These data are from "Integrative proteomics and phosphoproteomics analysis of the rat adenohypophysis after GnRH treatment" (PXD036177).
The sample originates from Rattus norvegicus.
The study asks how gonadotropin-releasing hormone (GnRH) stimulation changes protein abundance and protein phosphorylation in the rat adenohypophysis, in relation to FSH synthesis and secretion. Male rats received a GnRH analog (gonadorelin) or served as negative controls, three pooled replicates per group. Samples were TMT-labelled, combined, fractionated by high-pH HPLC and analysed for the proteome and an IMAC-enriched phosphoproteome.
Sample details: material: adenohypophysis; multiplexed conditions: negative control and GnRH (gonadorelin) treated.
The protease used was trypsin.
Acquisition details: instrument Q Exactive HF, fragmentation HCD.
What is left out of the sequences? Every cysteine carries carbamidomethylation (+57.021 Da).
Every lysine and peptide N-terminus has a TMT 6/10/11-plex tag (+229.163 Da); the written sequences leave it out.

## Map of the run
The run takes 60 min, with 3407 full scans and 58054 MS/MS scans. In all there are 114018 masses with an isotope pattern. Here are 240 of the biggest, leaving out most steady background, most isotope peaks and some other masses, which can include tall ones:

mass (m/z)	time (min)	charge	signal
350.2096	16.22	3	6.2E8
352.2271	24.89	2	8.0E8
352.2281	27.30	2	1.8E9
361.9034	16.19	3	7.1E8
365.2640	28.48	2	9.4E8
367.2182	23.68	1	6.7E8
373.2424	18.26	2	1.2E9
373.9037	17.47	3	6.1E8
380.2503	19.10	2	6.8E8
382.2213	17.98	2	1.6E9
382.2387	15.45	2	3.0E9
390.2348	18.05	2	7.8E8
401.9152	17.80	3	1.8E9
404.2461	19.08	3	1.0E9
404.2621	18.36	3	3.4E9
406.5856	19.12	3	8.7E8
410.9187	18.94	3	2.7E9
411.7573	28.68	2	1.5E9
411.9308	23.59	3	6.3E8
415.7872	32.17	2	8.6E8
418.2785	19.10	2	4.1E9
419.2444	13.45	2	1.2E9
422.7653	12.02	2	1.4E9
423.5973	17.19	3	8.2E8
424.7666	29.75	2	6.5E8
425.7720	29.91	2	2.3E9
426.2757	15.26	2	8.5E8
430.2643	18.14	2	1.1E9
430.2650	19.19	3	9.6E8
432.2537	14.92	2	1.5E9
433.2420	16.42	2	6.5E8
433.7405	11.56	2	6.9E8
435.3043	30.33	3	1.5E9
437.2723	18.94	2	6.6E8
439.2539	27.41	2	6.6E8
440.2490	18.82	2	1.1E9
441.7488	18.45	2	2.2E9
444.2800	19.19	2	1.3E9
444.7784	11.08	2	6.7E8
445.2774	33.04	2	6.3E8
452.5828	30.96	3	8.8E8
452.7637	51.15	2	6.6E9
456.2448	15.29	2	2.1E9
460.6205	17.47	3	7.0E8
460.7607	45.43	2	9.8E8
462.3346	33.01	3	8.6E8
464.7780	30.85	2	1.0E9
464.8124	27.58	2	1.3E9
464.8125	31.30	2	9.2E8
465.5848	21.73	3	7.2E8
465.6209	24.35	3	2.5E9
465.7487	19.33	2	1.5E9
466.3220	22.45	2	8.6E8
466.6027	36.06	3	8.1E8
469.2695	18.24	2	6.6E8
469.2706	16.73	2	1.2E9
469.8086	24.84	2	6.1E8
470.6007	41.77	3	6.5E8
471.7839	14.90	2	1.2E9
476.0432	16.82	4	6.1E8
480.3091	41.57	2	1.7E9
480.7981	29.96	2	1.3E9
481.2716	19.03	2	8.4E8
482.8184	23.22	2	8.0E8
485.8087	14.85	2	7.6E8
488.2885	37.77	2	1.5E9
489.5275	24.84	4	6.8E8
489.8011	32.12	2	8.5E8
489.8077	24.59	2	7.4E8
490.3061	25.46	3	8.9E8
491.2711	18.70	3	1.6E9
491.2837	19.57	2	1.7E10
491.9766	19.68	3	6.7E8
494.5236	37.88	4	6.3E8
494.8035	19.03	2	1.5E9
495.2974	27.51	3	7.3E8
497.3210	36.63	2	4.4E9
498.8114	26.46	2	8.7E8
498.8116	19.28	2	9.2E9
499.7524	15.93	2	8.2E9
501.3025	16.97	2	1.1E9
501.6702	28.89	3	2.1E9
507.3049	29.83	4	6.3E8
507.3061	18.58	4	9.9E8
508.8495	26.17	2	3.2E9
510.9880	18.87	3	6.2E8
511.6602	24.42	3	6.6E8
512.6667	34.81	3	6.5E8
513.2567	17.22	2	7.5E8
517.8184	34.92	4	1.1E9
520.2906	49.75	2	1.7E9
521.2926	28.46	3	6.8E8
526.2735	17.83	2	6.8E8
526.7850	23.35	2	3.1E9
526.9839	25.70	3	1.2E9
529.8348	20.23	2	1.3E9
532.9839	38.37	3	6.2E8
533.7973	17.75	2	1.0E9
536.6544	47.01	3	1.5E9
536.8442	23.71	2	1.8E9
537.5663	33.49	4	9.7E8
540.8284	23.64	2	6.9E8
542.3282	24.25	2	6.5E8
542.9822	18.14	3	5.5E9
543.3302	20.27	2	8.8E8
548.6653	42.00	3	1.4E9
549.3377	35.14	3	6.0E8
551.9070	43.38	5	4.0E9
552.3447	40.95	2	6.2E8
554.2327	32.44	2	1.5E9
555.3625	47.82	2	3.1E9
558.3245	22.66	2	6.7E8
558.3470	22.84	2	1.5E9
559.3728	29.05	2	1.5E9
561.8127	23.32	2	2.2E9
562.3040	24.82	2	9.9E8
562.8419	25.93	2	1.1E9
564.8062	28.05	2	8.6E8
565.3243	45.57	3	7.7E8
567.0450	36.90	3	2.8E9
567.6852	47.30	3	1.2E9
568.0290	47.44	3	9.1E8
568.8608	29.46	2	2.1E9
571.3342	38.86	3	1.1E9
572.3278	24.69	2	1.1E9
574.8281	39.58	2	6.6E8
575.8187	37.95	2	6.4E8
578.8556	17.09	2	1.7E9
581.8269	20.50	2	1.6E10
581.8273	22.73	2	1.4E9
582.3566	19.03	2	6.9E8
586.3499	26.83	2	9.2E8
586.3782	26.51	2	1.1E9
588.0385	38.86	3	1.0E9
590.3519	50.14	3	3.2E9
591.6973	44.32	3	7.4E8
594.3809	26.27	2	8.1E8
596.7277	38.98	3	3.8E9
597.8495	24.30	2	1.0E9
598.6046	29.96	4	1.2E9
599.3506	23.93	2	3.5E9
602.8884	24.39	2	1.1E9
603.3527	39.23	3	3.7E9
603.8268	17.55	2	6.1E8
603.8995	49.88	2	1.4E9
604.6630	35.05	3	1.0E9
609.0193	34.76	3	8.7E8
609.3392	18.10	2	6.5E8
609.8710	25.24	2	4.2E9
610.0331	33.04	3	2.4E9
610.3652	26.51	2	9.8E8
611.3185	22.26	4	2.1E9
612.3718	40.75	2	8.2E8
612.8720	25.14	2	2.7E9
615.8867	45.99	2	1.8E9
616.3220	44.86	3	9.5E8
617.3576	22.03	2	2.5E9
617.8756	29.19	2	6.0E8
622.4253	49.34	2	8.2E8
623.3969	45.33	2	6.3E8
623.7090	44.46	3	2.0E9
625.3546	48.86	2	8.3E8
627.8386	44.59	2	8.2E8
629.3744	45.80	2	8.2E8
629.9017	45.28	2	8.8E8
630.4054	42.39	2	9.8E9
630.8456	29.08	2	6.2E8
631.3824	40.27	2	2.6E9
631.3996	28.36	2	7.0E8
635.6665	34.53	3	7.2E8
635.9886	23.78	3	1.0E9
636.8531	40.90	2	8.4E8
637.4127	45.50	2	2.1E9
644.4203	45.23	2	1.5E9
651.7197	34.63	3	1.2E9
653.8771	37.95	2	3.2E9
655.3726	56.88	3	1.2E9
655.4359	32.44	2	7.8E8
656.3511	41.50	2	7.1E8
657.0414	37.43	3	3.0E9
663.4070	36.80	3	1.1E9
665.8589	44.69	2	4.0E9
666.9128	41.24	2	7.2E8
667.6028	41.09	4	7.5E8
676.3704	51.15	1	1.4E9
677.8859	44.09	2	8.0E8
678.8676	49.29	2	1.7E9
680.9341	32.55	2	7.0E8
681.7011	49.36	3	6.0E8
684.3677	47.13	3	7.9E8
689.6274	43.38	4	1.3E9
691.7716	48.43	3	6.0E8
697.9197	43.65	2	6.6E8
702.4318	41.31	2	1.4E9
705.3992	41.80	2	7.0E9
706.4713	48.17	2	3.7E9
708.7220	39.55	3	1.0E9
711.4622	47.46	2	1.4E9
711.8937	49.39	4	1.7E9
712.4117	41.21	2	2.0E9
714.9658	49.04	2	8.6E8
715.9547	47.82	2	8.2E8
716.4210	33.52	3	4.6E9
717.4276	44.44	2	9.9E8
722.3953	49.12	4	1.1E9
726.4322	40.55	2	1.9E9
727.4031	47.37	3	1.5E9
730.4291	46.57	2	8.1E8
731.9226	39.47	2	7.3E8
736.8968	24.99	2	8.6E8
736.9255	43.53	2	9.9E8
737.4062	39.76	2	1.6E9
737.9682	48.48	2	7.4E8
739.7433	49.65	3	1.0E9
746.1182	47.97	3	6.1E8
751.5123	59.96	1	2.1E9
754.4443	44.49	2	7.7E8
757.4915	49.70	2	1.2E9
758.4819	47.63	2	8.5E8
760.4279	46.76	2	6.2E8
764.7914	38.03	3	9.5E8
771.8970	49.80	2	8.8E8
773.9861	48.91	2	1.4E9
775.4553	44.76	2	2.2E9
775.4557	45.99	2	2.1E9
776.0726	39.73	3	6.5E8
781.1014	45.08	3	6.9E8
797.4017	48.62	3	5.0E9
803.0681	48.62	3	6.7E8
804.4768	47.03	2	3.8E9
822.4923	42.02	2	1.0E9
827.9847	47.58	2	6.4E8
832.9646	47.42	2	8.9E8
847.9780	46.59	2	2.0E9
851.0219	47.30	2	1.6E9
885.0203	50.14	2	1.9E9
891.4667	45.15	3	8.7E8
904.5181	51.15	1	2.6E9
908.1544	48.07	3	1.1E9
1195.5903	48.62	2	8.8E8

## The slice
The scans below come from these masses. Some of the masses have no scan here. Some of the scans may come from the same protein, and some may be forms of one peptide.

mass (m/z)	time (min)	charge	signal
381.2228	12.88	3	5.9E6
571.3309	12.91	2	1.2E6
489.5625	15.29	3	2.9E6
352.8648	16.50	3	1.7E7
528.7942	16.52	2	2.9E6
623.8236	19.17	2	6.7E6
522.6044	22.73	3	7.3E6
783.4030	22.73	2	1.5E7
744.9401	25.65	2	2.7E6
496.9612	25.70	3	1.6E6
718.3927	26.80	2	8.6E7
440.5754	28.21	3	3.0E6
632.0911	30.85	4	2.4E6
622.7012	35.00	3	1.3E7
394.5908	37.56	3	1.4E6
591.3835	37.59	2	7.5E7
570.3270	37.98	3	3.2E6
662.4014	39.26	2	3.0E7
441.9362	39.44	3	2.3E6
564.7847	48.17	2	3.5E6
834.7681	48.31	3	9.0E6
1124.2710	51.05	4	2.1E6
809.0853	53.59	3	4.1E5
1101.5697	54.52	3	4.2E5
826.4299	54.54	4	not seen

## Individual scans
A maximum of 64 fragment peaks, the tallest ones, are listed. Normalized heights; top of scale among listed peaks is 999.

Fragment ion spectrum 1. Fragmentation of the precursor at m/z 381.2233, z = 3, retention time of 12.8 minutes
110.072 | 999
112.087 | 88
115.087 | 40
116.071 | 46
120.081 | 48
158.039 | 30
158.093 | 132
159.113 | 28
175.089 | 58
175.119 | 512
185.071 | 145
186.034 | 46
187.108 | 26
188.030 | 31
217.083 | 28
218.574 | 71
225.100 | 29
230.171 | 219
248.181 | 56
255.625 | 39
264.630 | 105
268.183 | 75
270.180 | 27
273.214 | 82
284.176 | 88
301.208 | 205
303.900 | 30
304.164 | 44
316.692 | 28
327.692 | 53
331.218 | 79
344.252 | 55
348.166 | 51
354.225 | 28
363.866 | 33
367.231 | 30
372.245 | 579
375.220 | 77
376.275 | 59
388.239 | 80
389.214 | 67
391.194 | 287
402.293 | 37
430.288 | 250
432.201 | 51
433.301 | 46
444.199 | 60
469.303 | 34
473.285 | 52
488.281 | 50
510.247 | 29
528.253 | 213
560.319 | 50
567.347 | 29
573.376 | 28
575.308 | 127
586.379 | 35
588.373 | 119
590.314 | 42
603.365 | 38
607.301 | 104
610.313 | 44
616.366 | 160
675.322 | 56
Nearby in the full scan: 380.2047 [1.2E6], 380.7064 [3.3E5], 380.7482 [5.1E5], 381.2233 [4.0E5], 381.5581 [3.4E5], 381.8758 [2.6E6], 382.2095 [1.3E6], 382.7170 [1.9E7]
Rank 1: TVHSVVDR (0.99)
Source protein: Polypeptide N-acetylgalactosaminyltransferase 11 (Galnt11, Q6P6V1)
Peaks accounted for: 110.072 [Imm-H], 112.087 [Imm-R-NH3], 158.093 [y1-NH3], 175.119 [y1], 230.171 [cleaved tag], 284.176 [b3++], 327.692 [b4++], 331.218 [b1], 375.220 [prec-H2O+++], 389.214 [y3], 402.293 [a2], 430.288 [b2], 488.281 [y4], 567.347 [b3], 575.308 [y5]

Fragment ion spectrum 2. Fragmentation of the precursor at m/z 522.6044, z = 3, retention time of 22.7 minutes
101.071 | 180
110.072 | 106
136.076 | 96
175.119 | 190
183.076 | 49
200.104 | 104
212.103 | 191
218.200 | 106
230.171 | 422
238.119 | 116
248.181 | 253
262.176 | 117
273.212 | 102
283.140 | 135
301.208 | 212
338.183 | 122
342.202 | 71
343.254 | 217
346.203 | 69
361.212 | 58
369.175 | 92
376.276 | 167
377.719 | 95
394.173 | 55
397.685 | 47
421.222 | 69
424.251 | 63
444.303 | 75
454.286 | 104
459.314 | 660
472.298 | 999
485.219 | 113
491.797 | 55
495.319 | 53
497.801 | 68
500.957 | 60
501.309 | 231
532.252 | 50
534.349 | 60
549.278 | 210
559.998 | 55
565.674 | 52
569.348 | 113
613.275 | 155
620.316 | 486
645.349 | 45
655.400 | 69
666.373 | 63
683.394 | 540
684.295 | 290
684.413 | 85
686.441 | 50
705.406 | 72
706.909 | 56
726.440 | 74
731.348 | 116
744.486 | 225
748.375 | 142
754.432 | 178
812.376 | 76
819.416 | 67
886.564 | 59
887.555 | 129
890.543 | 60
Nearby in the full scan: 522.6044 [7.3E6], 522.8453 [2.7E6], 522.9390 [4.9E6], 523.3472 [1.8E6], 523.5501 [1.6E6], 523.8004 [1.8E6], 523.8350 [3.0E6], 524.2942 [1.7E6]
Rank 1: LEPNAQAQM[Oxidation]YR (0.99)
Source protein: AP-2 complex subunit alpha (Ap2a1, A0A8I6A4J2)
Peaks accounted for: 101.071 [Imm-Q], 136.076 [Imm-Y], 175.119 [y1], 230.171 [cleaved tag], 283.140 [int. PNA], 338.183 [y2], 343.254 [b1], 421.222 [y3-CH4SO], 444.303 [a2], 454.286 [b2-H2O], 472.298 [b2], 485.219 [y3], 549.278 [y4-CH4SO], 569.348 [b3], 613.275 [y4], 620.316 [y5-CH4SO], 655.400 [a4], 666.373 [b4-NH3], 683.394 [b4], 726.440 [a5], 748.375 [y6-CH4SO], 754.432 [b5], 812.376 [y6], 819.416 [y7-CH4SO]

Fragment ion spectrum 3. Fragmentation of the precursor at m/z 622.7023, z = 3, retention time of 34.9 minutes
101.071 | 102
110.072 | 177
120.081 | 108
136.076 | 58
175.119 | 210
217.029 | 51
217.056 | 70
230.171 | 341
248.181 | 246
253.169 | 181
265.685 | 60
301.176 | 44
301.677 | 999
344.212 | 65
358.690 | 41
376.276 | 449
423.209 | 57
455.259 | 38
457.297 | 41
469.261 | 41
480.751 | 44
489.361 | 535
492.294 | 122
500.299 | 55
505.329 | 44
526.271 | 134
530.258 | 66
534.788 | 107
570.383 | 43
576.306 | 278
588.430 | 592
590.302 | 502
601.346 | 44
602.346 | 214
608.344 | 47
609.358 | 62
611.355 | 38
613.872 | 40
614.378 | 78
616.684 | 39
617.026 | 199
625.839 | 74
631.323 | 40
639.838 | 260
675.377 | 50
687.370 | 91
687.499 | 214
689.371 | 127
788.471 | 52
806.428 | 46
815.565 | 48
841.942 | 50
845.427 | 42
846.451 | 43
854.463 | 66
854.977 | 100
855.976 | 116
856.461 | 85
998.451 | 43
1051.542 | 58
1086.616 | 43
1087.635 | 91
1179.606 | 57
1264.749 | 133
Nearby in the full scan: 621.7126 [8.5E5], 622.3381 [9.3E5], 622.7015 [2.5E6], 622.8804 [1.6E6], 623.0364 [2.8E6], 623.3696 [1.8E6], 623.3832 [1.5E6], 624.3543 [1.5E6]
Rank 1: RTN[Deamidated]STFNQVVLK (0.98)
Source protein: Large ribosomal subunit protein eL18 (Rpl18, P12001)
Peaks accounted for: 101.071 [Imm-Q], 120.081 [Imm-F], 230.171 [cleaved tag], 301.677 [b3++], 376.276 [y1], 489.361 [y2], 526.271 [b7++], 588.430 [y3], 590.302 [b8++], 602.346 [b3], 617.026 [prec-NH3+++], 631.323 [b9-NH3++], 639.838 [b9++], 687.499 [y4], 815.565 [y5], 1051.542 [b7], 1179.606 [b8], 1264.749 [y9]

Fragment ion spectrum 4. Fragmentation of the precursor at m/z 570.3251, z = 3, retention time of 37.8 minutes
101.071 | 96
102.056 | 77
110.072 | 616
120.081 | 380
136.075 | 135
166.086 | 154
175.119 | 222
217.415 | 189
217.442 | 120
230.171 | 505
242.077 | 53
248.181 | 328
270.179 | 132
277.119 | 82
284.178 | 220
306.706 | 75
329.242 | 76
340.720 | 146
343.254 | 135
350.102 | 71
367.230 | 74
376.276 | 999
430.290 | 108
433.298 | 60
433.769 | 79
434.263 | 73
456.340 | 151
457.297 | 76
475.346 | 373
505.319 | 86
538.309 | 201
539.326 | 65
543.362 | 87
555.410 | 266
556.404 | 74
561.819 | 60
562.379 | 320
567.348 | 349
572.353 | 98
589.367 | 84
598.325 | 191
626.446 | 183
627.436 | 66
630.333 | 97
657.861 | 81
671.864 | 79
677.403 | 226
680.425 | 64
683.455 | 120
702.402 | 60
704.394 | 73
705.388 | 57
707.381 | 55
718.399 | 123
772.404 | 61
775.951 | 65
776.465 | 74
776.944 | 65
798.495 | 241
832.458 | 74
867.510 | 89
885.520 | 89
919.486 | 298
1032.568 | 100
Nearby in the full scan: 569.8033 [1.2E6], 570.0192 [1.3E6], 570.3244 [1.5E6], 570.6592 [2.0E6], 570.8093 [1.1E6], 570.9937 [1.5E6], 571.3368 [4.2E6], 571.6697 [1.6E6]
Rank 1: ILVAGDSM[Oxidation]DSVK (0.99)
Source protein: AP-2 complex subunit alpha (Ap2a1, A0A8I6A4J2)
Peaks accounted for: 230.171 [cleaved tag], 343.254 [b1], 350.102 [int. DSM[Oxidation]], 376.276 [y1], 456.340 [b2], 475.346 [y2], 555.410 [b3], 562.379 [y3], 626.446 [b4], 677.403 [y4], 683.455 [b5], 798.495 [b6], 867.510 [b7-H2O], 885.520 [b7], 1032.568 [b8]

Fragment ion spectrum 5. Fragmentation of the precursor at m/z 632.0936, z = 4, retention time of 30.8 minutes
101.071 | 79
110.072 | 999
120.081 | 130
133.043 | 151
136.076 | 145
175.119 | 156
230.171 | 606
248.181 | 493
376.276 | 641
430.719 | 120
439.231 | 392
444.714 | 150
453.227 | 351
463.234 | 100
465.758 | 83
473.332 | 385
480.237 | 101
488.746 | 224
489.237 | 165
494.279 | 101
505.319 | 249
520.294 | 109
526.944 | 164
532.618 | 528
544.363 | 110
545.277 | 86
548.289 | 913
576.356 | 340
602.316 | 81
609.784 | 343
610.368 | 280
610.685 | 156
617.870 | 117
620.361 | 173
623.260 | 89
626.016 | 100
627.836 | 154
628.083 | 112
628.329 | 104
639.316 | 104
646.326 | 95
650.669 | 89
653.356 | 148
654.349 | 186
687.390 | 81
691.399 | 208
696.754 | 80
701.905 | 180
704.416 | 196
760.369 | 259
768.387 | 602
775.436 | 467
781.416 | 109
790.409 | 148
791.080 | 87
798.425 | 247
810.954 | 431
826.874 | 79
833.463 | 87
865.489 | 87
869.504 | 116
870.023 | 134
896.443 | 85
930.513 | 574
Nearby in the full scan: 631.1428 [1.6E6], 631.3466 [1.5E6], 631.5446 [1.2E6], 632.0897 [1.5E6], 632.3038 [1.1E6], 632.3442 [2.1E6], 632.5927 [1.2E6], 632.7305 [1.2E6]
Rank 1: FYNNHAFKDPEQAEK (0.99)
Source protein: Sperm surface protein Sp17 (Spa17, A6KRK5)
Peaks accounted for: 101.071 [Imm-Q], 110.072 [Imm-H], 120.081 [Imm-F], 136.076 [Imm-Y], 230.171 [cleaved tag], 376.276 [y1], 444.714 [b5-NH3++], 453.227 [b5++], 465.758 [y6++], 480.237 [b6-NH3++], 488.746 [b6++], 494.279 [b8+++], 505.319 [y2], 532.618 [b9+++], 576.356 [y3], 620.361 [int. FKD], 627.836 [prec-NH3++++], 628.083 [prec-NH3++++ M+1], 628.329 [prec-NH3++++ M+2], 650.669 [b12+++], 654.349 [b3], 687.390 [y4-NH3], 691.399 [int. AFKD], 701.905 [y8++], 704.416 [y4], 768.387 [b4], 775.436 [y9++], 798.425 [b9++], 810.954 [y10++], 833.463 [y5], 930.513 [y6]

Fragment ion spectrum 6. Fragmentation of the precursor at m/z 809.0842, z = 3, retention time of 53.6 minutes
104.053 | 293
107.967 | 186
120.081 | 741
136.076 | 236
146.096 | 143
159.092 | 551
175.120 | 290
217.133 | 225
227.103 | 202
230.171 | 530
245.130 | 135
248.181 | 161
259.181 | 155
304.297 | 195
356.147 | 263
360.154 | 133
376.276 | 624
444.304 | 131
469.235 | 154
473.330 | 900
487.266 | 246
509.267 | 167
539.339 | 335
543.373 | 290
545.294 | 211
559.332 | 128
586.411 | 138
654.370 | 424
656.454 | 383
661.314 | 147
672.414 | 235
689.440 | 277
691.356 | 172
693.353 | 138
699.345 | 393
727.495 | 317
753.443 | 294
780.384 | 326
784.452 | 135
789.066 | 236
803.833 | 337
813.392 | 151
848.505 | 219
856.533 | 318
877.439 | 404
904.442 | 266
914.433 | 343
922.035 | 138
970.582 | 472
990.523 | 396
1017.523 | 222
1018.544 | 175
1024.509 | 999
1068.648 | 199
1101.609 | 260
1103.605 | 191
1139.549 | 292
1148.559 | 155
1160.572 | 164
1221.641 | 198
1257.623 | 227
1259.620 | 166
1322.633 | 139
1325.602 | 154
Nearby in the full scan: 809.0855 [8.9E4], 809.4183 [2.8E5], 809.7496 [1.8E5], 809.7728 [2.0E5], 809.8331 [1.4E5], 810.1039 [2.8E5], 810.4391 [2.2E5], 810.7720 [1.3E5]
Rank 1: QEFGWIIPTMM[Oxidation]GNLLSEGR at M+1 (0.25); else QEFGWIIPTM[Oxidation]MGNLLSEGR at M+1 (0.20); else none of these (0.55)
Too few site-determining ions to place the modification firmly.
Source protein: Carboxylesterase 1C (Ces1c, P10959), if the peptide is right
Fragments explained for the leading candidate: 104.053 [Imm-M], 120.081 [Imm-F], 159.092 [Imm-W], 175.120 [y1], 230.171 [cleaved tag], 487.266 [b2], 661.314 [y12++], 691.356 [b4], 877.439 [b5], 990.523 [b6], 1103.605 [b7], 1160.572 [y11-CH4SO], 1257.623 [y12-CH4SO]

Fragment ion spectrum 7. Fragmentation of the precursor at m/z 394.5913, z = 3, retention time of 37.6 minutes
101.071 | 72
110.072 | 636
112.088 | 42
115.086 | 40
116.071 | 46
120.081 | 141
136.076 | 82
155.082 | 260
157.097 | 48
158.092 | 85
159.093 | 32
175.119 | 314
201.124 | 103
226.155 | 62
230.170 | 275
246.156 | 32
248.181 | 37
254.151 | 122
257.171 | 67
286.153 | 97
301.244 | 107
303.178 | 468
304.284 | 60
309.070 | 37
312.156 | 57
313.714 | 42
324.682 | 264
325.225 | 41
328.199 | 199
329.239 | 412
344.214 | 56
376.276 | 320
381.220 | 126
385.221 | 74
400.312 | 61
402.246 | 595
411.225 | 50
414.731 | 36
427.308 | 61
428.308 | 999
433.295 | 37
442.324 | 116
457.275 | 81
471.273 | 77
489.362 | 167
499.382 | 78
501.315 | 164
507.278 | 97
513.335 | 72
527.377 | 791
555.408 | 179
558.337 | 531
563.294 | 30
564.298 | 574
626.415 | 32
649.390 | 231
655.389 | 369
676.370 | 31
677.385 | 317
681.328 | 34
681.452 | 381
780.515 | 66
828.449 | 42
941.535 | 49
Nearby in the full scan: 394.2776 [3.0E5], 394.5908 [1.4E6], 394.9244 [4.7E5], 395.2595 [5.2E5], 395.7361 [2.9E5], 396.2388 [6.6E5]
Rank 1: VVVPGVVGAR (0.99)
Source protein: Sulfite oxidase, mitochondrial (Suox, Q07116)
Peaks accounted for: 112.088 [Imm-R-NH3], 155.082 [int. PG], 157.097 [int. GV], 158.092 [y1-NH3], 175.119 [y1], 230.170 [cleaved tag], 246.156 [y2], 254.151 [int. VPG], 286.153 [y3-NH3], 301.244 [a1], 303.178 [y3], 328.199 [y7++], 329.239 [b1], 385.221 [y4-NH3], 400.312 [a2], 402.246 [y4], 428.308 [b2], 499.382 [a3], 501.315 [y5], 527.377 [b3], 558.337 [y6], 655.389 [y7], 681.452 [b5], 780.515 [b6]

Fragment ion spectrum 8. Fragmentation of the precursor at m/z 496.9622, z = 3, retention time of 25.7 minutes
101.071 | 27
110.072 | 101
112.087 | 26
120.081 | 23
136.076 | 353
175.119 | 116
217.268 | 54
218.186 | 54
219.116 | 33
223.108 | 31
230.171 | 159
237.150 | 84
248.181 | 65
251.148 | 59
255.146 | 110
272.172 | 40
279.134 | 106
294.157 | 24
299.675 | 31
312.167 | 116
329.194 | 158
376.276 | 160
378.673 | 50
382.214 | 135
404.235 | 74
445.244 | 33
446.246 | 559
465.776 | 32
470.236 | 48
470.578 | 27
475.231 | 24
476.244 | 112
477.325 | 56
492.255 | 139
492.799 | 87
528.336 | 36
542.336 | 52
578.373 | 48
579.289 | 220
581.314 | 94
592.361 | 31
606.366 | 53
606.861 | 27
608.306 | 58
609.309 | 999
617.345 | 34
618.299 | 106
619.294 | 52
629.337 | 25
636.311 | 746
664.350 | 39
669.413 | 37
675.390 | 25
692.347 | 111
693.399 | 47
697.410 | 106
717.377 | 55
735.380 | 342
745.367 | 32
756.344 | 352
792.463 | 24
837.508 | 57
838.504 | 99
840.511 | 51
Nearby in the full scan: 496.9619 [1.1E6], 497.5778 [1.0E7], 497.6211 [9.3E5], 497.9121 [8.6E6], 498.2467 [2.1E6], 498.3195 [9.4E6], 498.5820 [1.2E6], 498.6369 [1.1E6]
Rank 1: SSPPVVDTTK (0.90)
Source protein: Carboxylesterase 1C (Ces1c, P10959) (or a close relative)
Peaks accounted for: 230.171 [cleaved tag], 376.276 [y1], 404.235 [b2], 477.325 [y2], 578.373 [y3], 669.413 [a5], 675.390 [y4-H2O], 693.399 [y4], 697.410 [b5], 792.463 [y5]

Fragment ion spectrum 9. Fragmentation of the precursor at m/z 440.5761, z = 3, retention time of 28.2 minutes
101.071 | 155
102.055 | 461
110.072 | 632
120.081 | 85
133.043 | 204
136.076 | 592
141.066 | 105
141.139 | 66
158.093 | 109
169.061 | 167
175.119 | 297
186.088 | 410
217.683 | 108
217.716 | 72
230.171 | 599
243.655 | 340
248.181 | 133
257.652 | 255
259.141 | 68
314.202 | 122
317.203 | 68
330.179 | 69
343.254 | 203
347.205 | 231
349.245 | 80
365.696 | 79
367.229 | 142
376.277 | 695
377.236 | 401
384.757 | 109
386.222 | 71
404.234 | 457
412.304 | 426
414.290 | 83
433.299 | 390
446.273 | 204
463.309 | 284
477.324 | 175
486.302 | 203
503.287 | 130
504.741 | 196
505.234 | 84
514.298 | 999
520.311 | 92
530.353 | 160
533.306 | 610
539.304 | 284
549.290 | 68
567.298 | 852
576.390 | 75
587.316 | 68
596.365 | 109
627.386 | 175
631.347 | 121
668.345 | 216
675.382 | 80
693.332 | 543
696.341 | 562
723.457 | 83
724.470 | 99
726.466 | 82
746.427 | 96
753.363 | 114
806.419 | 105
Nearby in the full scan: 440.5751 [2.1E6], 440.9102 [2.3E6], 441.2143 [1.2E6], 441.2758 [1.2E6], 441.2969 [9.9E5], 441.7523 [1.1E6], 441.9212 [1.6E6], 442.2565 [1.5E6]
Rank 1: FHLCSVATR (0.99)
Source protein: AP-2 complex subunit alpha (Ap2a1, A0A8I6A4J2)
Peaks accounted for: 110.072 [Imm-H], 120.081 [Imm-F], 133.043 [Imm-C(cam)], 158.093 [y1-NH3], 175.119 [y1], 230.171 [cleaved tag], 257.652 [b2++], 259.141 [y2-NH3], 330.179 [y3-NH3], 347.205 [y3], 349.245 [a1], 377.236 [b1], 446.273 [y4], 486.302 [a2], 514.298 [b2], 533.306 [y5], 627.386 [b3], 693.332 [y6], 806.419 [y7]

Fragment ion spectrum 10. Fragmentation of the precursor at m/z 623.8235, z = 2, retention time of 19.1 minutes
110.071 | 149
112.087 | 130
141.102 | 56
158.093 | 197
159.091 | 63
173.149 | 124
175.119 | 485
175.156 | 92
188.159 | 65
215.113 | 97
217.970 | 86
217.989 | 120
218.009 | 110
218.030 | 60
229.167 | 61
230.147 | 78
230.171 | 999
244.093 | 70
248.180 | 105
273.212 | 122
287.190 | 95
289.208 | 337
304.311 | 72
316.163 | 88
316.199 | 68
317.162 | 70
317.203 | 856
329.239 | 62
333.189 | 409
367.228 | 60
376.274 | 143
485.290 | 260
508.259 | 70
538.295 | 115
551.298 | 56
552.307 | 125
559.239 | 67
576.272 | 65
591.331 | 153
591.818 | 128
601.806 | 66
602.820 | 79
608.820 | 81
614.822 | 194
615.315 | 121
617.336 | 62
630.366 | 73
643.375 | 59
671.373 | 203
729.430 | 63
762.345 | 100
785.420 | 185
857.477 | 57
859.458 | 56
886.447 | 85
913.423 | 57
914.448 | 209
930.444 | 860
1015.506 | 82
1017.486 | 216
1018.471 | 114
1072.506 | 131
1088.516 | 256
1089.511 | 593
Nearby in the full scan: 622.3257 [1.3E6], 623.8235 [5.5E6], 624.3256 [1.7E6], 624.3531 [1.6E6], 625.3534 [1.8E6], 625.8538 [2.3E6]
Rank 1: SPAWNETGR (0.99)
Source protein: Trinucleotide repeat containing adaptor 6B (Tnrc6b, A0A0G2K6R0)
Peaks accounted for: 112.087 [Imm-R-NH3], 158.093 [y1-NH3], 159.091 [Imm-W], 175.119 [y1], 215.113 [y2-NH3], 230.171 [cleaved tag], 244.093 [int. NE], 289.208 [a1], 316.163 [y3-NH3], 317.203 [b1], 333.189 [y3], 485.290 [b3], 559.239 [y5-NH3], 576.272 [y5], 614.822 [prec-H2O++], 615.315 [prec-NH3++], 643.375 [a4], 671.373 [b4], 762.345 [y6], 785.420 [b5], 913.423 [y8-NH3], 914.448 [b6], 930.444 [y8], 1015.506 [b7]

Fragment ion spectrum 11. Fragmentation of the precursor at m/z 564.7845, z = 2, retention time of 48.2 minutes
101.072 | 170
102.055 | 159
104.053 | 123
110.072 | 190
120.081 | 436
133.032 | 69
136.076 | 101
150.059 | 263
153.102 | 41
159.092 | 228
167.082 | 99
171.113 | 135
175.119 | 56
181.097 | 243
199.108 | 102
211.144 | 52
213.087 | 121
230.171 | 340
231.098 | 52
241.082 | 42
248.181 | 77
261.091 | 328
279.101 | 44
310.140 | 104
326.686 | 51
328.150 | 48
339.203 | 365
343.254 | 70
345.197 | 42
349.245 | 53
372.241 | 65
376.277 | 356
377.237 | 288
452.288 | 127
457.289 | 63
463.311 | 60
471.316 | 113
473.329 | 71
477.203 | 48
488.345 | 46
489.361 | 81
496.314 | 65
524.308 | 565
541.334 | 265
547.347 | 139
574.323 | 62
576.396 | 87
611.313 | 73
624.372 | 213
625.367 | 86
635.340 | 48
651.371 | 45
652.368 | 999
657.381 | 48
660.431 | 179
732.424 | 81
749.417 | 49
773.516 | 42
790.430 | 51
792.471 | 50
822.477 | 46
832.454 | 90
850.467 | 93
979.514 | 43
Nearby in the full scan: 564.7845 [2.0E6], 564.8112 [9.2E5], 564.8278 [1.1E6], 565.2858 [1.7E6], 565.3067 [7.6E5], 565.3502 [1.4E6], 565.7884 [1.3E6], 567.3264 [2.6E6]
Rank 1: FFQPTEM (0.98)
Source protein: AP-2 complex subunit alpha (Ap2a1, A0A8I6A4J2)
Peaks accounted for: 101.072 [Imm-Q], 102.055 [Imm-E], 104.053 [Imm-M], 120.081 [Imm-F], 150.059 [y1], 171.113 [int. PT-CO], 181.097 [int. PT-H2O], 199.108 [int. PT], 213.087 [int. TE-H2O], 230.171 [cleaved tag], 231.098 [int. TE], 261.091 [y2-H2O], 279.101 [y2], 310.140 [int. PTE-H2O], 328.150 [int. PTE], 349.245 [a1], 377.237 [b1], 477.203 [y4], 496.314 [a2], 524.308 [b2], 624.372 [a3], 635.340 [b3-NH3], 652.368 [b3], 749.417 [b4], 822.477 [a5], 832.454 [b5-H2O], 850.467 [b5], 979.514 [b6]

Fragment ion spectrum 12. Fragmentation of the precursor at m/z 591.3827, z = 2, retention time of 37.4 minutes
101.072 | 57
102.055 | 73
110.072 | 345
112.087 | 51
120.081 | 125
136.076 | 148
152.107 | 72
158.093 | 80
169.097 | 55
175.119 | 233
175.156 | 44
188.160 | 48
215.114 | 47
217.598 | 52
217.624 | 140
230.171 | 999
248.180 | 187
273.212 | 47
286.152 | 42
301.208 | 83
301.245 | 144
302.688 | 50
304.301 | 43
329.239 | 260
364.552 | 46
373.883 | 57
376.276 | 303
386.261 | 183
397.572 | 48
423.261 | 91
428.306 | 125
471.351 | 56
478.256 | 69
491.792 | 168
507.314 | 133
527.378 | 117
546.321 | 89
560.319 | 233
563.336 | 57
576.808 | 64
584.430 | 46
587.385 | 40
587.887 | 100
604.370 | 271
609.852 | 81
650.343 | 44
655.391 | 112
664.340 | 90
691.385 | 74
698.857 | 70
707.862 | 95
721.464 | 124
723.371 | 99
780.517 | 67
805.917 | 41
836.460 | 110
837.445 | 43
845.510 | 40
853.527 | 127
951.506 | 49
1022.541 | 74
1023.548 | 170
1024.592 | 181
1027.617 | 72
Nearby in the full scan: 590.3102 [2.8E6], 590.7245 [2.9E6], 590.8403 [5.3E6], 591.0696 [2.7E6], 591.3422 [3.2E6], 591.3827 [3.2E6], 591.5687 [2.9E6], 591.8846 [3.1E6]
The same neutral mass as scan 7, in a different charge state and at about the same time. Shared peaks include scan 7's b1, b2, b3, b6, y1 and y7.
Rank 1: VVVPGVVGAR (0.99)
Source protein: Sulfite oxidase, mitochondrial (Suox, Q07116)
Peaks accounted for: 112.087 [Imm-R-NH3], 158.093 [y1-NH3], 175.119 [y1], 230.171 [cleaved tag], 286.152 [y3-NH3], 301.245 [a1], 329.239 [b1], 428.306 [b2], 527.378 [b3], 655.391 [y7], 780.517 [b6], 853.527 [y9]

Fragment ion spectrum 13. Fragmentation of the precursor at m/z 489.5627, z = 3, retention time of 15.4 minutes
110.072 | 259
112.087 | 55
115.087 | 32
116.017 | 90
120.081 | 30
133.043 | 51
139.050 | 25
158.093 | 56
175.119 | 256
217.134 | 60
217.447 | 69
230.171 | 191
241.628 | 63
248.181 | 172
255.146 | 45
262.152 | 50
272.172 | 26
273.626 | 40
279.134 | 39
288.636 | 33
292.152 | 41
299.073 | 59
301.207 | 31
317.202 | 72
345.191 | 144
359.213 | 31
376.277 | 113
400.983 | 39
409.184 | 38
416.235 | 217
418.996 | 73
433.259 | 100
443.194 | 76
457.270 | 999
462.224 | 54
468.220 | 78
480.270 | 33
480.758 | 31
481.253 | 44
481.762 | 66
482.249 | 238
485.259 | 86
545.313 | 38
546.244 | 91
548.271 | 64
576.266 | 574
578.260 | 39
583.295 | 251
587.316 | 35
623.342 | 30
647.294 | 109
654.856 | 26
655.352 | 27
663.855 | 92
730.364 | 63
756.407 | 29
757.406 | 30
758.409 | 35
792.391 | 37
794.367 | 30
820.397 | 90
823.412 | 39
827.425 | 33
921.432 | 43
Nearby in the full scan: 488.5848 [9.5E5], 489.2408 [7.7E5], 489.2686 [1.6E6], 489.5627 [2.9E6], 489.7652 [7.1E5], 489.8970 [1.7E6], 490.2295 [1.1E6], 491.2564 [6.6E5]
Rank 1: ADCPFTHM[Oxidation]SR (0.99)
Source protein: Zinc finger CCCH domain-containing protein 14 (Zc3h14, Q7TMD5)
Peaks accounted for: 110.072 [Imm-H], 112.087 [Imm-R-NH3], 120.081 [Imm-F], 133.043 [Imm-C(cam)], 158.093 [y1-NH3], 175.119 [y1], 230.171 [cleaved tag], 241.628 [y4-CH4SO++], 262.152 [y2], 273.626 [y4++], 301.207 [b1], 345.191 [y3-CH4SO], 409.184 [y3], 416.235 [b2], 482.249 [y4-CH4SO], 546.244 [y4], 548.271 [a3], 576.266 [b3], 583.295 [y5-CH4SO], 647.294 [y5], 730.364 [y6-CH4SO], 792.391 [a5], 794.367 [y6], 820.397 [b5], 921.432 [b6]

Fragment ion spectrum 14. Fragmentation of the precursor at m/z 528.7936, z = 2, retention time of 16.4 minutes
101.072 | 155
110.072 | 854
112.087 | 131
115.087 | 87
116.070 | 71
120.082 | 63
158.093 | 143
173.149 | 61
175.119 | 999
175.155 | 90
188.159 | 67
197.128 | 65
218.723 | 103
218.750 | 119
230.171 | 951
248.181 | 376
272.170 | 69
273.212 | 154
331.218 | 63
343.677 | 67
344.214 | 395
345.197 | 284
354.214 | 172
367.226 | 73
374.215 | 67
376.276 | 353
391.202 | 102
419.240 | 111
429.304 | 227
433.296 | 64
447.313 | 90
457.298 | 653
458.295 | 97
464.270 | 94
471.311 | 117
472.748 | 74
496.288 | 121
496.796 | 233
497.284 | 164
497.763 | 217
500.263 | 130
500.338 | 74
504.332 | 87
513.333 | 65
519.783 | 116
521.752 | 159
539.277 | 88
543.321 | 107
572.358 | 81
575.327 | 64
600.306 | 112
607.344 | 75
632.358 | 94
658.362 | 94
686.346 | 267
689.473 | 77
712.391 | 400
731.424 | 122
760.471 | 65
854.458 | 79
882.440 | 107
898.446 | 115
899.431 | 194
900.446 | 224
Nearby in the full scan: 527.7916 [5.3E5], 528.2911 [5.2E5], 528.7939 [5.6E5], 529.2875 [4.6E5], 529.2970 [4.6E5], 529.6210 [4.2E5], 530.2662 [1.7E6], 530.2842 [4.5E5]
Rank 1: DHGFPVR (0.99)
Source protein: Sulfite oxidase, mitochondrial (Suox, Q07116)
Peaks accounted for: 110.072 [Imm-H], 112.087 [Imm-R-NH3], 120.082 [Imm-F], 158.093 [y1-NH3], 175.119 [y1], 230.171 [cleaved tag], 343.677 [b4++], 345.197 [b1], 354.214 [y3-NH3], 519.783 [prec-H2O++], 539.277 [b3], 575.327 [y5], 686.346 [b4], 712.391 [y6]

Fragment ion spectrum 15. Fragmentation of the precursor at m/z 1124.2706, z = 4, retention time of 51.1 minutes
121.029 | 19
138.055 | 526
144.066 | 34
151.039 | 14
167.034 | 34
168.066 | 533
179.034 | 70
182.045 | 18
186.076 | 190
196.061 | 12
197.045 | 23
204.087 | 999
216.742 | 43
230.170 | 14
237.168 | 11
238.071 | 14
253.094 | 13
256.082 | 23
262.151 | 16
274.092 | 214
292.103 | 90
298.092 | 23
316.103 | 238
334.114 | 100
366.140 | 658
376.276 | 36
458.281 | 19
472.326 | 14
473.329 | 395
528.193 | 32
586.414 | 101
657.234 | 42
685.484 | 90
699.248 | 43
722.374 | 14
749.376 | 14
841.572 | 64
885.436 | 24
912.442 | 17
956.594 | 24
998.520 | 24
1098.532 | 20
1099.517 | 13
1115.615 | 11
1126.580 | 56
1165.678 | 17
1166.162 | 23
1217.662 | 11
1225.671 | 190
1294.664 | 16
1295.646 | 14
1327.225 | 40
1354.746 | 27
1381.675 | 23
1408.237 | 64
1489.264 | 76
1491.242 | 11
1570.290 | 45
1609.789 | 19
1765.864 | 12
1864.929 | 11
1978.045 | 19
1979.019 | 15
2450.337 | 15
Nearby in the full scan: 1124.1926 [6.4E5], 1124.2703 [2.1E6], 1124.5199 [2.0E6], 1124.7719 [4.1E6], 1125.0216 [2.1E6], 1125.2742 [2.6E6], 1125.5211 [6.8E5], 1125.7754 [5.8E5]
Rank 1: LDNTSM[Oxidation]STVIDGVVLPK carrying about 2231 Da of N-glycan of unsettled composition (0.90)
Source protein: Carboxylesterase 1C (Ces1c, P10959)
Peaks accounted for: 138.055 [oxonium HexNAc fragment], 144.066 [oxonium HexNAc fragment], 168.066 [oxonium HexNAc-2H2O], 186.076 [oxonium HexNAc-H2O], 204.087 [oxonium HexNAc], 230.170 [cleaved tag], 237.168 [y2++], 274.092 [oxonium NeuAc-H2O], 292.103 [oxonium NeuAc], 366.140 [oxonium HexHexNAc], 376.276 [y1], 458.281 [b2], 473.329 [y2], 528.193 [oxonium Hex2HexNAc], 586.414 [y3], 657.234 [oxonium HexHexNAcNeuAc], 685.484 [y4], 841.572 [y6], 956.594 [y7], 998.520 [Y4+++], 1408.237 [Y2+Fuc++]

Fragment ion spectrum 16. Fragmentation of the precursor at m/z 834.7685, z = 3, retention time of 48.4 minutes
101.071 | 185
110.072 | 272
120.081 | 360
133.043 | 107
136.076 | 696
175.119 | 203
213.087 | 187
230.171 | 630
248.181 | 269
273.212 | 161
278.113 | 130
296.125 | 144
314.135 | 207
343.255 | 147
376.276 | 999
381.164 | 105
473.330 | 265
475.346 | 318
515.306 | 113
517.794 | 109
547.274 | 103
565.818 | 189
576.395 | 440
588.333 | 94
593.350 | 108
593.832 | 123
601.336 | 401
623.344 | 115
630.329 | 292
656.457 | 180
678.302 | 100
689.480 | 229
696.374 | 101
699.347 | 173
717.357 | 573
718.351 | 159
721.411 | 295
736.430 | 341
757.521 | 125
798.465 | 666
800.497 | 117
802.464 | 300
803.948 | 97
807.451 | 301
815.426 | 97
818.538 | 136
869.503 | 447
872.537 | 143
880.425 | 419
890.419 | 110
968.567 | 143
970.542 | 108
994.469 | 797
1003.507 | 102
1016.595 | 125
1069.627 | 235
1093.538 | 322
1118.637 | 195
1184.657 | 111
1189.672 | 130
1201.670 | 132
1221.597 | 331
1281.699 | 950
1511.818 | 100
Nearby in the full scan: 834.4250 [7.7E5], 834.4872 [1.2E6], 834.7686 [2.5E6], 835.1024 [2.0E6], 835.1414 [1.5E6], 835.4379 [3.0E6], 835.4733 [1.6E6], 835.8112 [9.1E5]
Rank 1: AVDDSYNVQPDTVAPIWNLR (0.99)
Source protein: Sulfite oxidase, mitochondrial (Suox, Q07116)
Peaks accounted for: 101.071 [Imm-Q], 136.076 [Imm-Y], 175.119 [y1], 213.087 [int. PD], 230.171 [cleaved tag], 273.212 [a1], 278.113 [int. YN], 296.125 [int. PDT-H2O], 314.135 [int. PDT], 515.306 [b3], 588.333 [y4], 630.329 [b4], 696.374 [y12-H2O++], 699.347 [b5-H2O], 717.357 [b5], 798.465 [y6], 869.503 [y7], 880.425 [b6], 968.567 [y8], 994.469 [b7], 1069.627 [y9], 1093.538 [b8], 1184.657 [y10], 1221.597 [b9], 1281.699 [y11]

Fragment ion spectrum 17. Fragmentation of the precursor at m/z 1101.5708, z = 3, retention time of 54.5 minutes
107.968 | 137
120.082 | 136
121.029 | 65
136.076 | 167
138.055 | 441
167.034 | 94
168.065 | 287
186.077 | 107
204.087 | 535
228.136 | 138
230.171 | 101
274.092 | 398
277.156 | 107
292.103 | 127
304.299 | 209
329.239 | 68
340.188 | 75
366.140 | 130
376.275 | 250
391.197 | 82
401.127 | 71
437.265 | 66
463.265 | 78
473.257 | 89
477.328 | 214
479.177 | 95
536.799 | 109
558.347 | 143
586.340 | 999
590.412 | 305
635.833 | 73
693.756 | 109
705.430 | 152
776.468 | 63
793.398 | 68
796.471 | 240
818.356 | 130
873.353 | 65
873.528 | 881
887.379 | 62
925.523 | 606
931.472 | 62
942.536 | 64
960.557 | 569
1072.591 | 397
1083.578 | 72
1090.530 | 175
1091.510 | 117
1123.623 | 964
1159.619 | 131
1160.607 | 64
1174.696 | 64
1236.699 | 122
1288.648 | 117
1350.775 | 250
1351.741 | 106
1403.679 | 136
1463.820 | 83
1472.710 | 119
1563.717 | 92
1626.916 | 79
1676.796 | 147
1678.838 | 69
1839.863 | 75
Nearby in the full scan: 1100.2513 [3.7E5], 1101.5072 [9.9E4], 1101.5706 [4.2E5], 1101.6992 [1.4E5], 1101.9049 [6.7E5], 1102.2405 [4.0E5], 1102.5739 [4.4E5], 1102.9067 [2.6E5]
Rank 1: ENIPLEFSEDCLYLNIYSPADLTK (0.99)
Source protein: a variant or close relative of Carboxylesterase 1C (Ces1c, P10959)
Peaks accounted for: 120.082 [Imm-F], 136.076 [Imm-Y], 228.136 [int. NI], 230.171 [cleaved tag], 277.156 [int. LY], 340.188 [int. PLE], 376.275 [y1], 391.197 [int. YLN], 437.265 [y6++], 473.257 [b2], 477.328 [y2], 479.177 [int. FSED], 558.347 [a3], 586.340 [b3], 590.412 [y3], 705.430 [y4], 776.468 [y5], 796.471 [b5], 873.528 [y6], 925.523 [b6], 942.536 [y7-H2O], 960.557 [y7], 1072.591 [b7], 1123.623 [y8], 1159.619 [b8], 1236.699 [y9], 1288.648 [b9], 1403.679 [b10], 1463.820 [y11], 1563.717 [b11], 1626.916 [y12], 1676.796 [b12], 1839.863 [b13]

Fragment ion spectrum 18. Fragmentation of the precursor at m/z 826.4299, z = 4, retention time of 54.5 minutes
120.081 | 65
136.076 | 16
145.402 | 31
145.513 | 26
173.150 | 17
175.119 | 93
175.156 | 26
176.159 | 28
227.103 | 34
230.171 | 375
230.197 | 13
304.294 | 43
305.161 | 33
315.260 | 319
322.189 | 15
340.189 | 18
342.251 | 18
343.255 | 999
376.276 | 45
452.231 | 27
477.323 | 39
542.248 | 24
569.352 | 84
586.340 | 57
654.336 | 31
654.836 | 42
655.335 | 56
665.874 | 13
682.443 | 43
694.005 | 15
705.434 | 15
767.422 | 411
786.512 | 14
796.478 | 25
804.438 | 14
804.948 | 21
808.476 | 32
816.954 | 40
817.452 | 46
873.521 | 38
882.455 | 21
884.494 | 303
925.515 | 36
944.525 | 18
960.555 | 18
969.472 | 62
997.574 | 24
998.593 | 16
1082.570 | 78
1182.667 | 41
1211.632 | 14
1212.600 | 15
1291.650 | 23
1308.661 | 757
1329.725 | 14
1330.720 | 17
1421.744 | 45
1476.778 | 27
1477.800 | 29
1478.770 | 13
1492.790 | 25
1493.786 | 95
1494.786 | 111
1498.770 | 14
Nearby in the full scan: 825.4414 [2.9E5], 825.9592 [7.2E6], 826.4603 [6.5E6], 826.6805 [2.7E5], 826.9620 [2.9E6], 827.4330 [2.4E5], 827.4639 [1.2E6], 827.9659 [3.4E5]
Same neutral mass as scan 17, in a different charge state and at about the same time. Shared peaks include scan 17's b3, b5, b6, y1, y2, y4, y6 and y7.
Rank 1: ENIPLEFSEDCLYLNIYSPADLTK (0.90)
Source protein: a variant or close relative of Carboxylesterase 1C (Ces1c, P10959)
Peaks accounted for: 120.081 [Imm-F], 136.076 [Imm-Y], 230.171 [cleaved tag], 376.276 [y1], 477.323 [y2], 586.340 [b3], 705.434 [y4], 796.478 [b5], 804.948 [y12-H2O++], 873.521 [y6], 925.515 [b6], 960.555 [y7]

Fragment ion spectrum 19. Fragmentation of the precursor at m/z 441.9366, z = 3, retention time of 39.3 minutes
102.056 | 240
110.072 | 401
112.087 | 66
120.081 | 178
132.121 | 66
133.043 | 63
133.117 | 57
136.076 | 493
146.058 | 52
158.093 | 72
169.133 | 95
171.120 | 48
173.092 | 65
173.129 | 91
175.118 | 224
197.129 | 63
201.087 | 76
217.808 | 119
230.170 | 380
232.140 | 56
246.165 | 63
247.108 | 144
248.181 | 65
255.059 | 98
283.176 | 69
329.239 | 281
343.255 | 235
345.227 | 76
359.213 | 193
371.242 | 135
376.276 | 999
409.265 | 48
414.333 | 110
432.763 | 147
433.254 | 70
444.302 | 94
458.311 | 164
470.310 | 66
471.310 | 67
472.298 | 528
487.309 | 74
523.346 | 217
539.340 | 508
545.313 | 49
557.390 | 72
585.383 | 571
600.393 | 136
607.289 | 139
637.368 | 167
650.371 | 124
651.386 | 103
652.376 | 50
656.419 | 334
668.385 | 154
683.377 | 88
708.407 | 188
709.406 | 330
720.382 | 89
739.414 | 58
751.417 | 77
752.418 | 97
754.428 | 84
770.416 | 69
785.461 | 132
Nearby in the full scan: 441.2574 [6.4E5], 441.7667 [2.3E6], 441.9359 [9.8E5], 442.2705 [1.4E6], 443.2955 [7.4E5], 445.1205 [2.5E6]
Rank 1: ELLAEYK (0.99)
Source protein: Sulfite oxidase, mitochondrial (Suox, Q07116)
Peaks accounted for: 102.056 [Imm-E], 136.076 [Imm-Y], 173.092 [int. AE-CO], 201.087 [int. AE], 230.170 [cleaved tag], 359.213 [b1], 376.276 [y1], 444.302 [a2], 472.298 [b2], 539.340 [y2], 557.390 [a3], 585.383 [b3], 650.371 [y3-H2O], 656.419 [b4], 668.385 [y3], 739.414 [y4], 785.461 [b5]

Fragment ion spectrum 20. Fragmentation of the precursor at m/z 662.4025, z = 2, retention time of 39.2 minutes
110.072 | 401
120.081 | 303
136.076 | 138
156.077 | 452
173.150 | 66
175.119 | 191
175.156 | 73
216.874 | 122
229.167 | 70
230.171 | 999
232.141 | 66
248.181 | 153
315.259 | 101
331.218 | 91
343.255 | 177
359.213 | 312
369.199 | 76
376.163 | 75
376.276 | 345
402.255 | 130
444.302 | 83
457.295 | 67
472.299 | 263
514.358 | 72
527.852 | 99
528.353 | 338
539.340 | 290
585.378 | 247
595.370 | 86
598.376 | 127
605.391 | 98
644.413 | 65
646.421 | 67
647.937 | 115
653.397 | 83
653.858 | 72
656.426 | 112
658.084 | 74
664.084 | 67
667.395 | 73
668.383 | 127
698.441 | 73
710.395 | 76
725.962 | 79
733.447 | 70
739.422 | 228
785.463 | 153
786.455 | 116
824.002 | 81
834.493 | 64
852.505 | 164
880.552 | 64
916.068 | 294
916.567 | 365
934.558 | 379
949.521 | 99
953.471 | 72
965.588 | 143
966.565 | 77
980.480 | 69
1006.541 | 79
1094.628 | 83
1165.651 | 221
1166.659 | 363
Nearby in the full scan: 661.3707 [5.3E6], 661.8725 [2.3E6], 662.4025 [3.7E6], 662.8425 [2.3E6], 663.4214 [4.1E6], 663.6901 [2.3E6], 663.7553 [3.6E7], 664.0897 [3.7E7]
The same neutral mass as scan 19, at another charge and at about the same time. Shared peaks include scan 19's b2, b3, b4, b5, y1, y2, y3 and y4.
Rank 1: ELLAEYK (0.99)
Source protein: Sulfite oxidase, mitochondrial (Suox, Q07116)
Peaks accounted for: 136.076 [Imm-Y], 230.171 [cleaved tag], 331.218 [a1], 359.213 [b1], 376.276 [y1], 444.302 [a2], 472.299 [b2], 539.340 [y2], 585.378 [b3], 653.397 [prec-H2O++], 656.426 [b4], 668.383 [y3], 739.422 [y4], 785.463 [b5], 834.493 [y5-H2O], 852.505 [y5], 965.588 [y6]

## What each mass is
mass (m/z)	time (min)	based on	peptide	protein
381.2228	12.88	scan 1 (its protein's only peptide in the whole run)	TVHSVVDR	Galnt11 (rests on one peptide)
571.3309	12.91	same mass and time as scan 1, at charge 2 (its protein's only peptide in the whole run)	TVHSVVDR	Galnt11 (rests on one peptide)
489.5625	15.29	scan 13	ADCPFTHM[Oxidation]SR	Zc3h14
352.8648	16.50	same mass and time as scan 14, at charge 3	DHGFPVR	Suox
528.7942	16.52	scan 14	DHGFPVR	Suox
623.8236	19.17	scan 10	SPAWNETGR	Tnrc6b
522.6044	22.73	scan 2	LEPNAQAQM[Oxidation]YR	Ap2a1
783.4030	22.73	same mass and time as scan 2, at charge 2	LEPNAQAQM[Oxidation]YR	Ap2a1
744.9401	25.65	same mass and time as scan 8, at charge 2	SSPPVVDTTK	Ces1c (or a close relative)
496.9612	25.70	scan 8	SSPPVVDTTK	Ces1c (or a close relative)
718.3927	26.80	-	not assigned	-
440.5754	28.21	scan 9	FHLCSVATR	Ap2a1
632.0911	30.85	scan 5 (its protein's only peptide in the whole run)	FYNNHAFKDPEQAEK	Spa17 (rests on one peptide)
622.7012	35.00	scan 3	RTN[Deamidated]STFNQVVLK	Rpl18
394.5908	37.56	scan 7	VVVPGVVGAR	Suox
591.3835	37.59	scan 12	VVVPGVVGAR	Suox
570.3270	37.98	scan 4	ILVAGDSM[Oxidation]DSVK	Ap2a1
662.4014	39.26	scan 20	ELLAEYK	Suox
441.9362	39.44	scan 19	ELLAEYK	Suox
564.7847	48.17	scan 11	FFQPTEM	Ap2a1
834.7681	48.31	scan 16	AVDDSYNVQPDTVAPIWNLR	Suox
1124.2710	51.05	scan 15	LDNTSM[Oxidation]STVIDGVVLPK with an N-glycan of about 2231 Da, composition not settled	Ces1c
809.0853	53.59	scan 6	QEFGWIIPTMM[Oxidation]GNLLSEGR at M+1 (only a guess)	Ces1c, if the peptide is right
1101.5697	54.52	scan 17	ENIPLEFSEDCLYLNIYSPADLTK	a variant or close relative of Ces1c
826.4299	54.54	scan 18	ENIPLEFSEDCLYLNIYSPADLTK	a variant or close relative of Ces1c

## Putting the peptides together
- Scans 2, 4, 9 and 11: 4 peptides of AP-2 complex subunit alpha (Ap2a1, A0A8I6A4J2). These scans cover residues 189-200, 565-573, 904-910 and 985-995 of its 1017 residues.
- Scans 7, 12, 14, 16, 19 and 20: 4 peptides of Sulfite oxidase, mitochondrial (Suox, Q07116). These scans cover residues 151-157, 361-377 and 511-530 of its 546 residues.
- Scans 8, 15, 17 and 18: 3 peptides of Carboxylesterase 1C (Ces1c, P10959) or of its close relatives. Scan 6 may belong here too.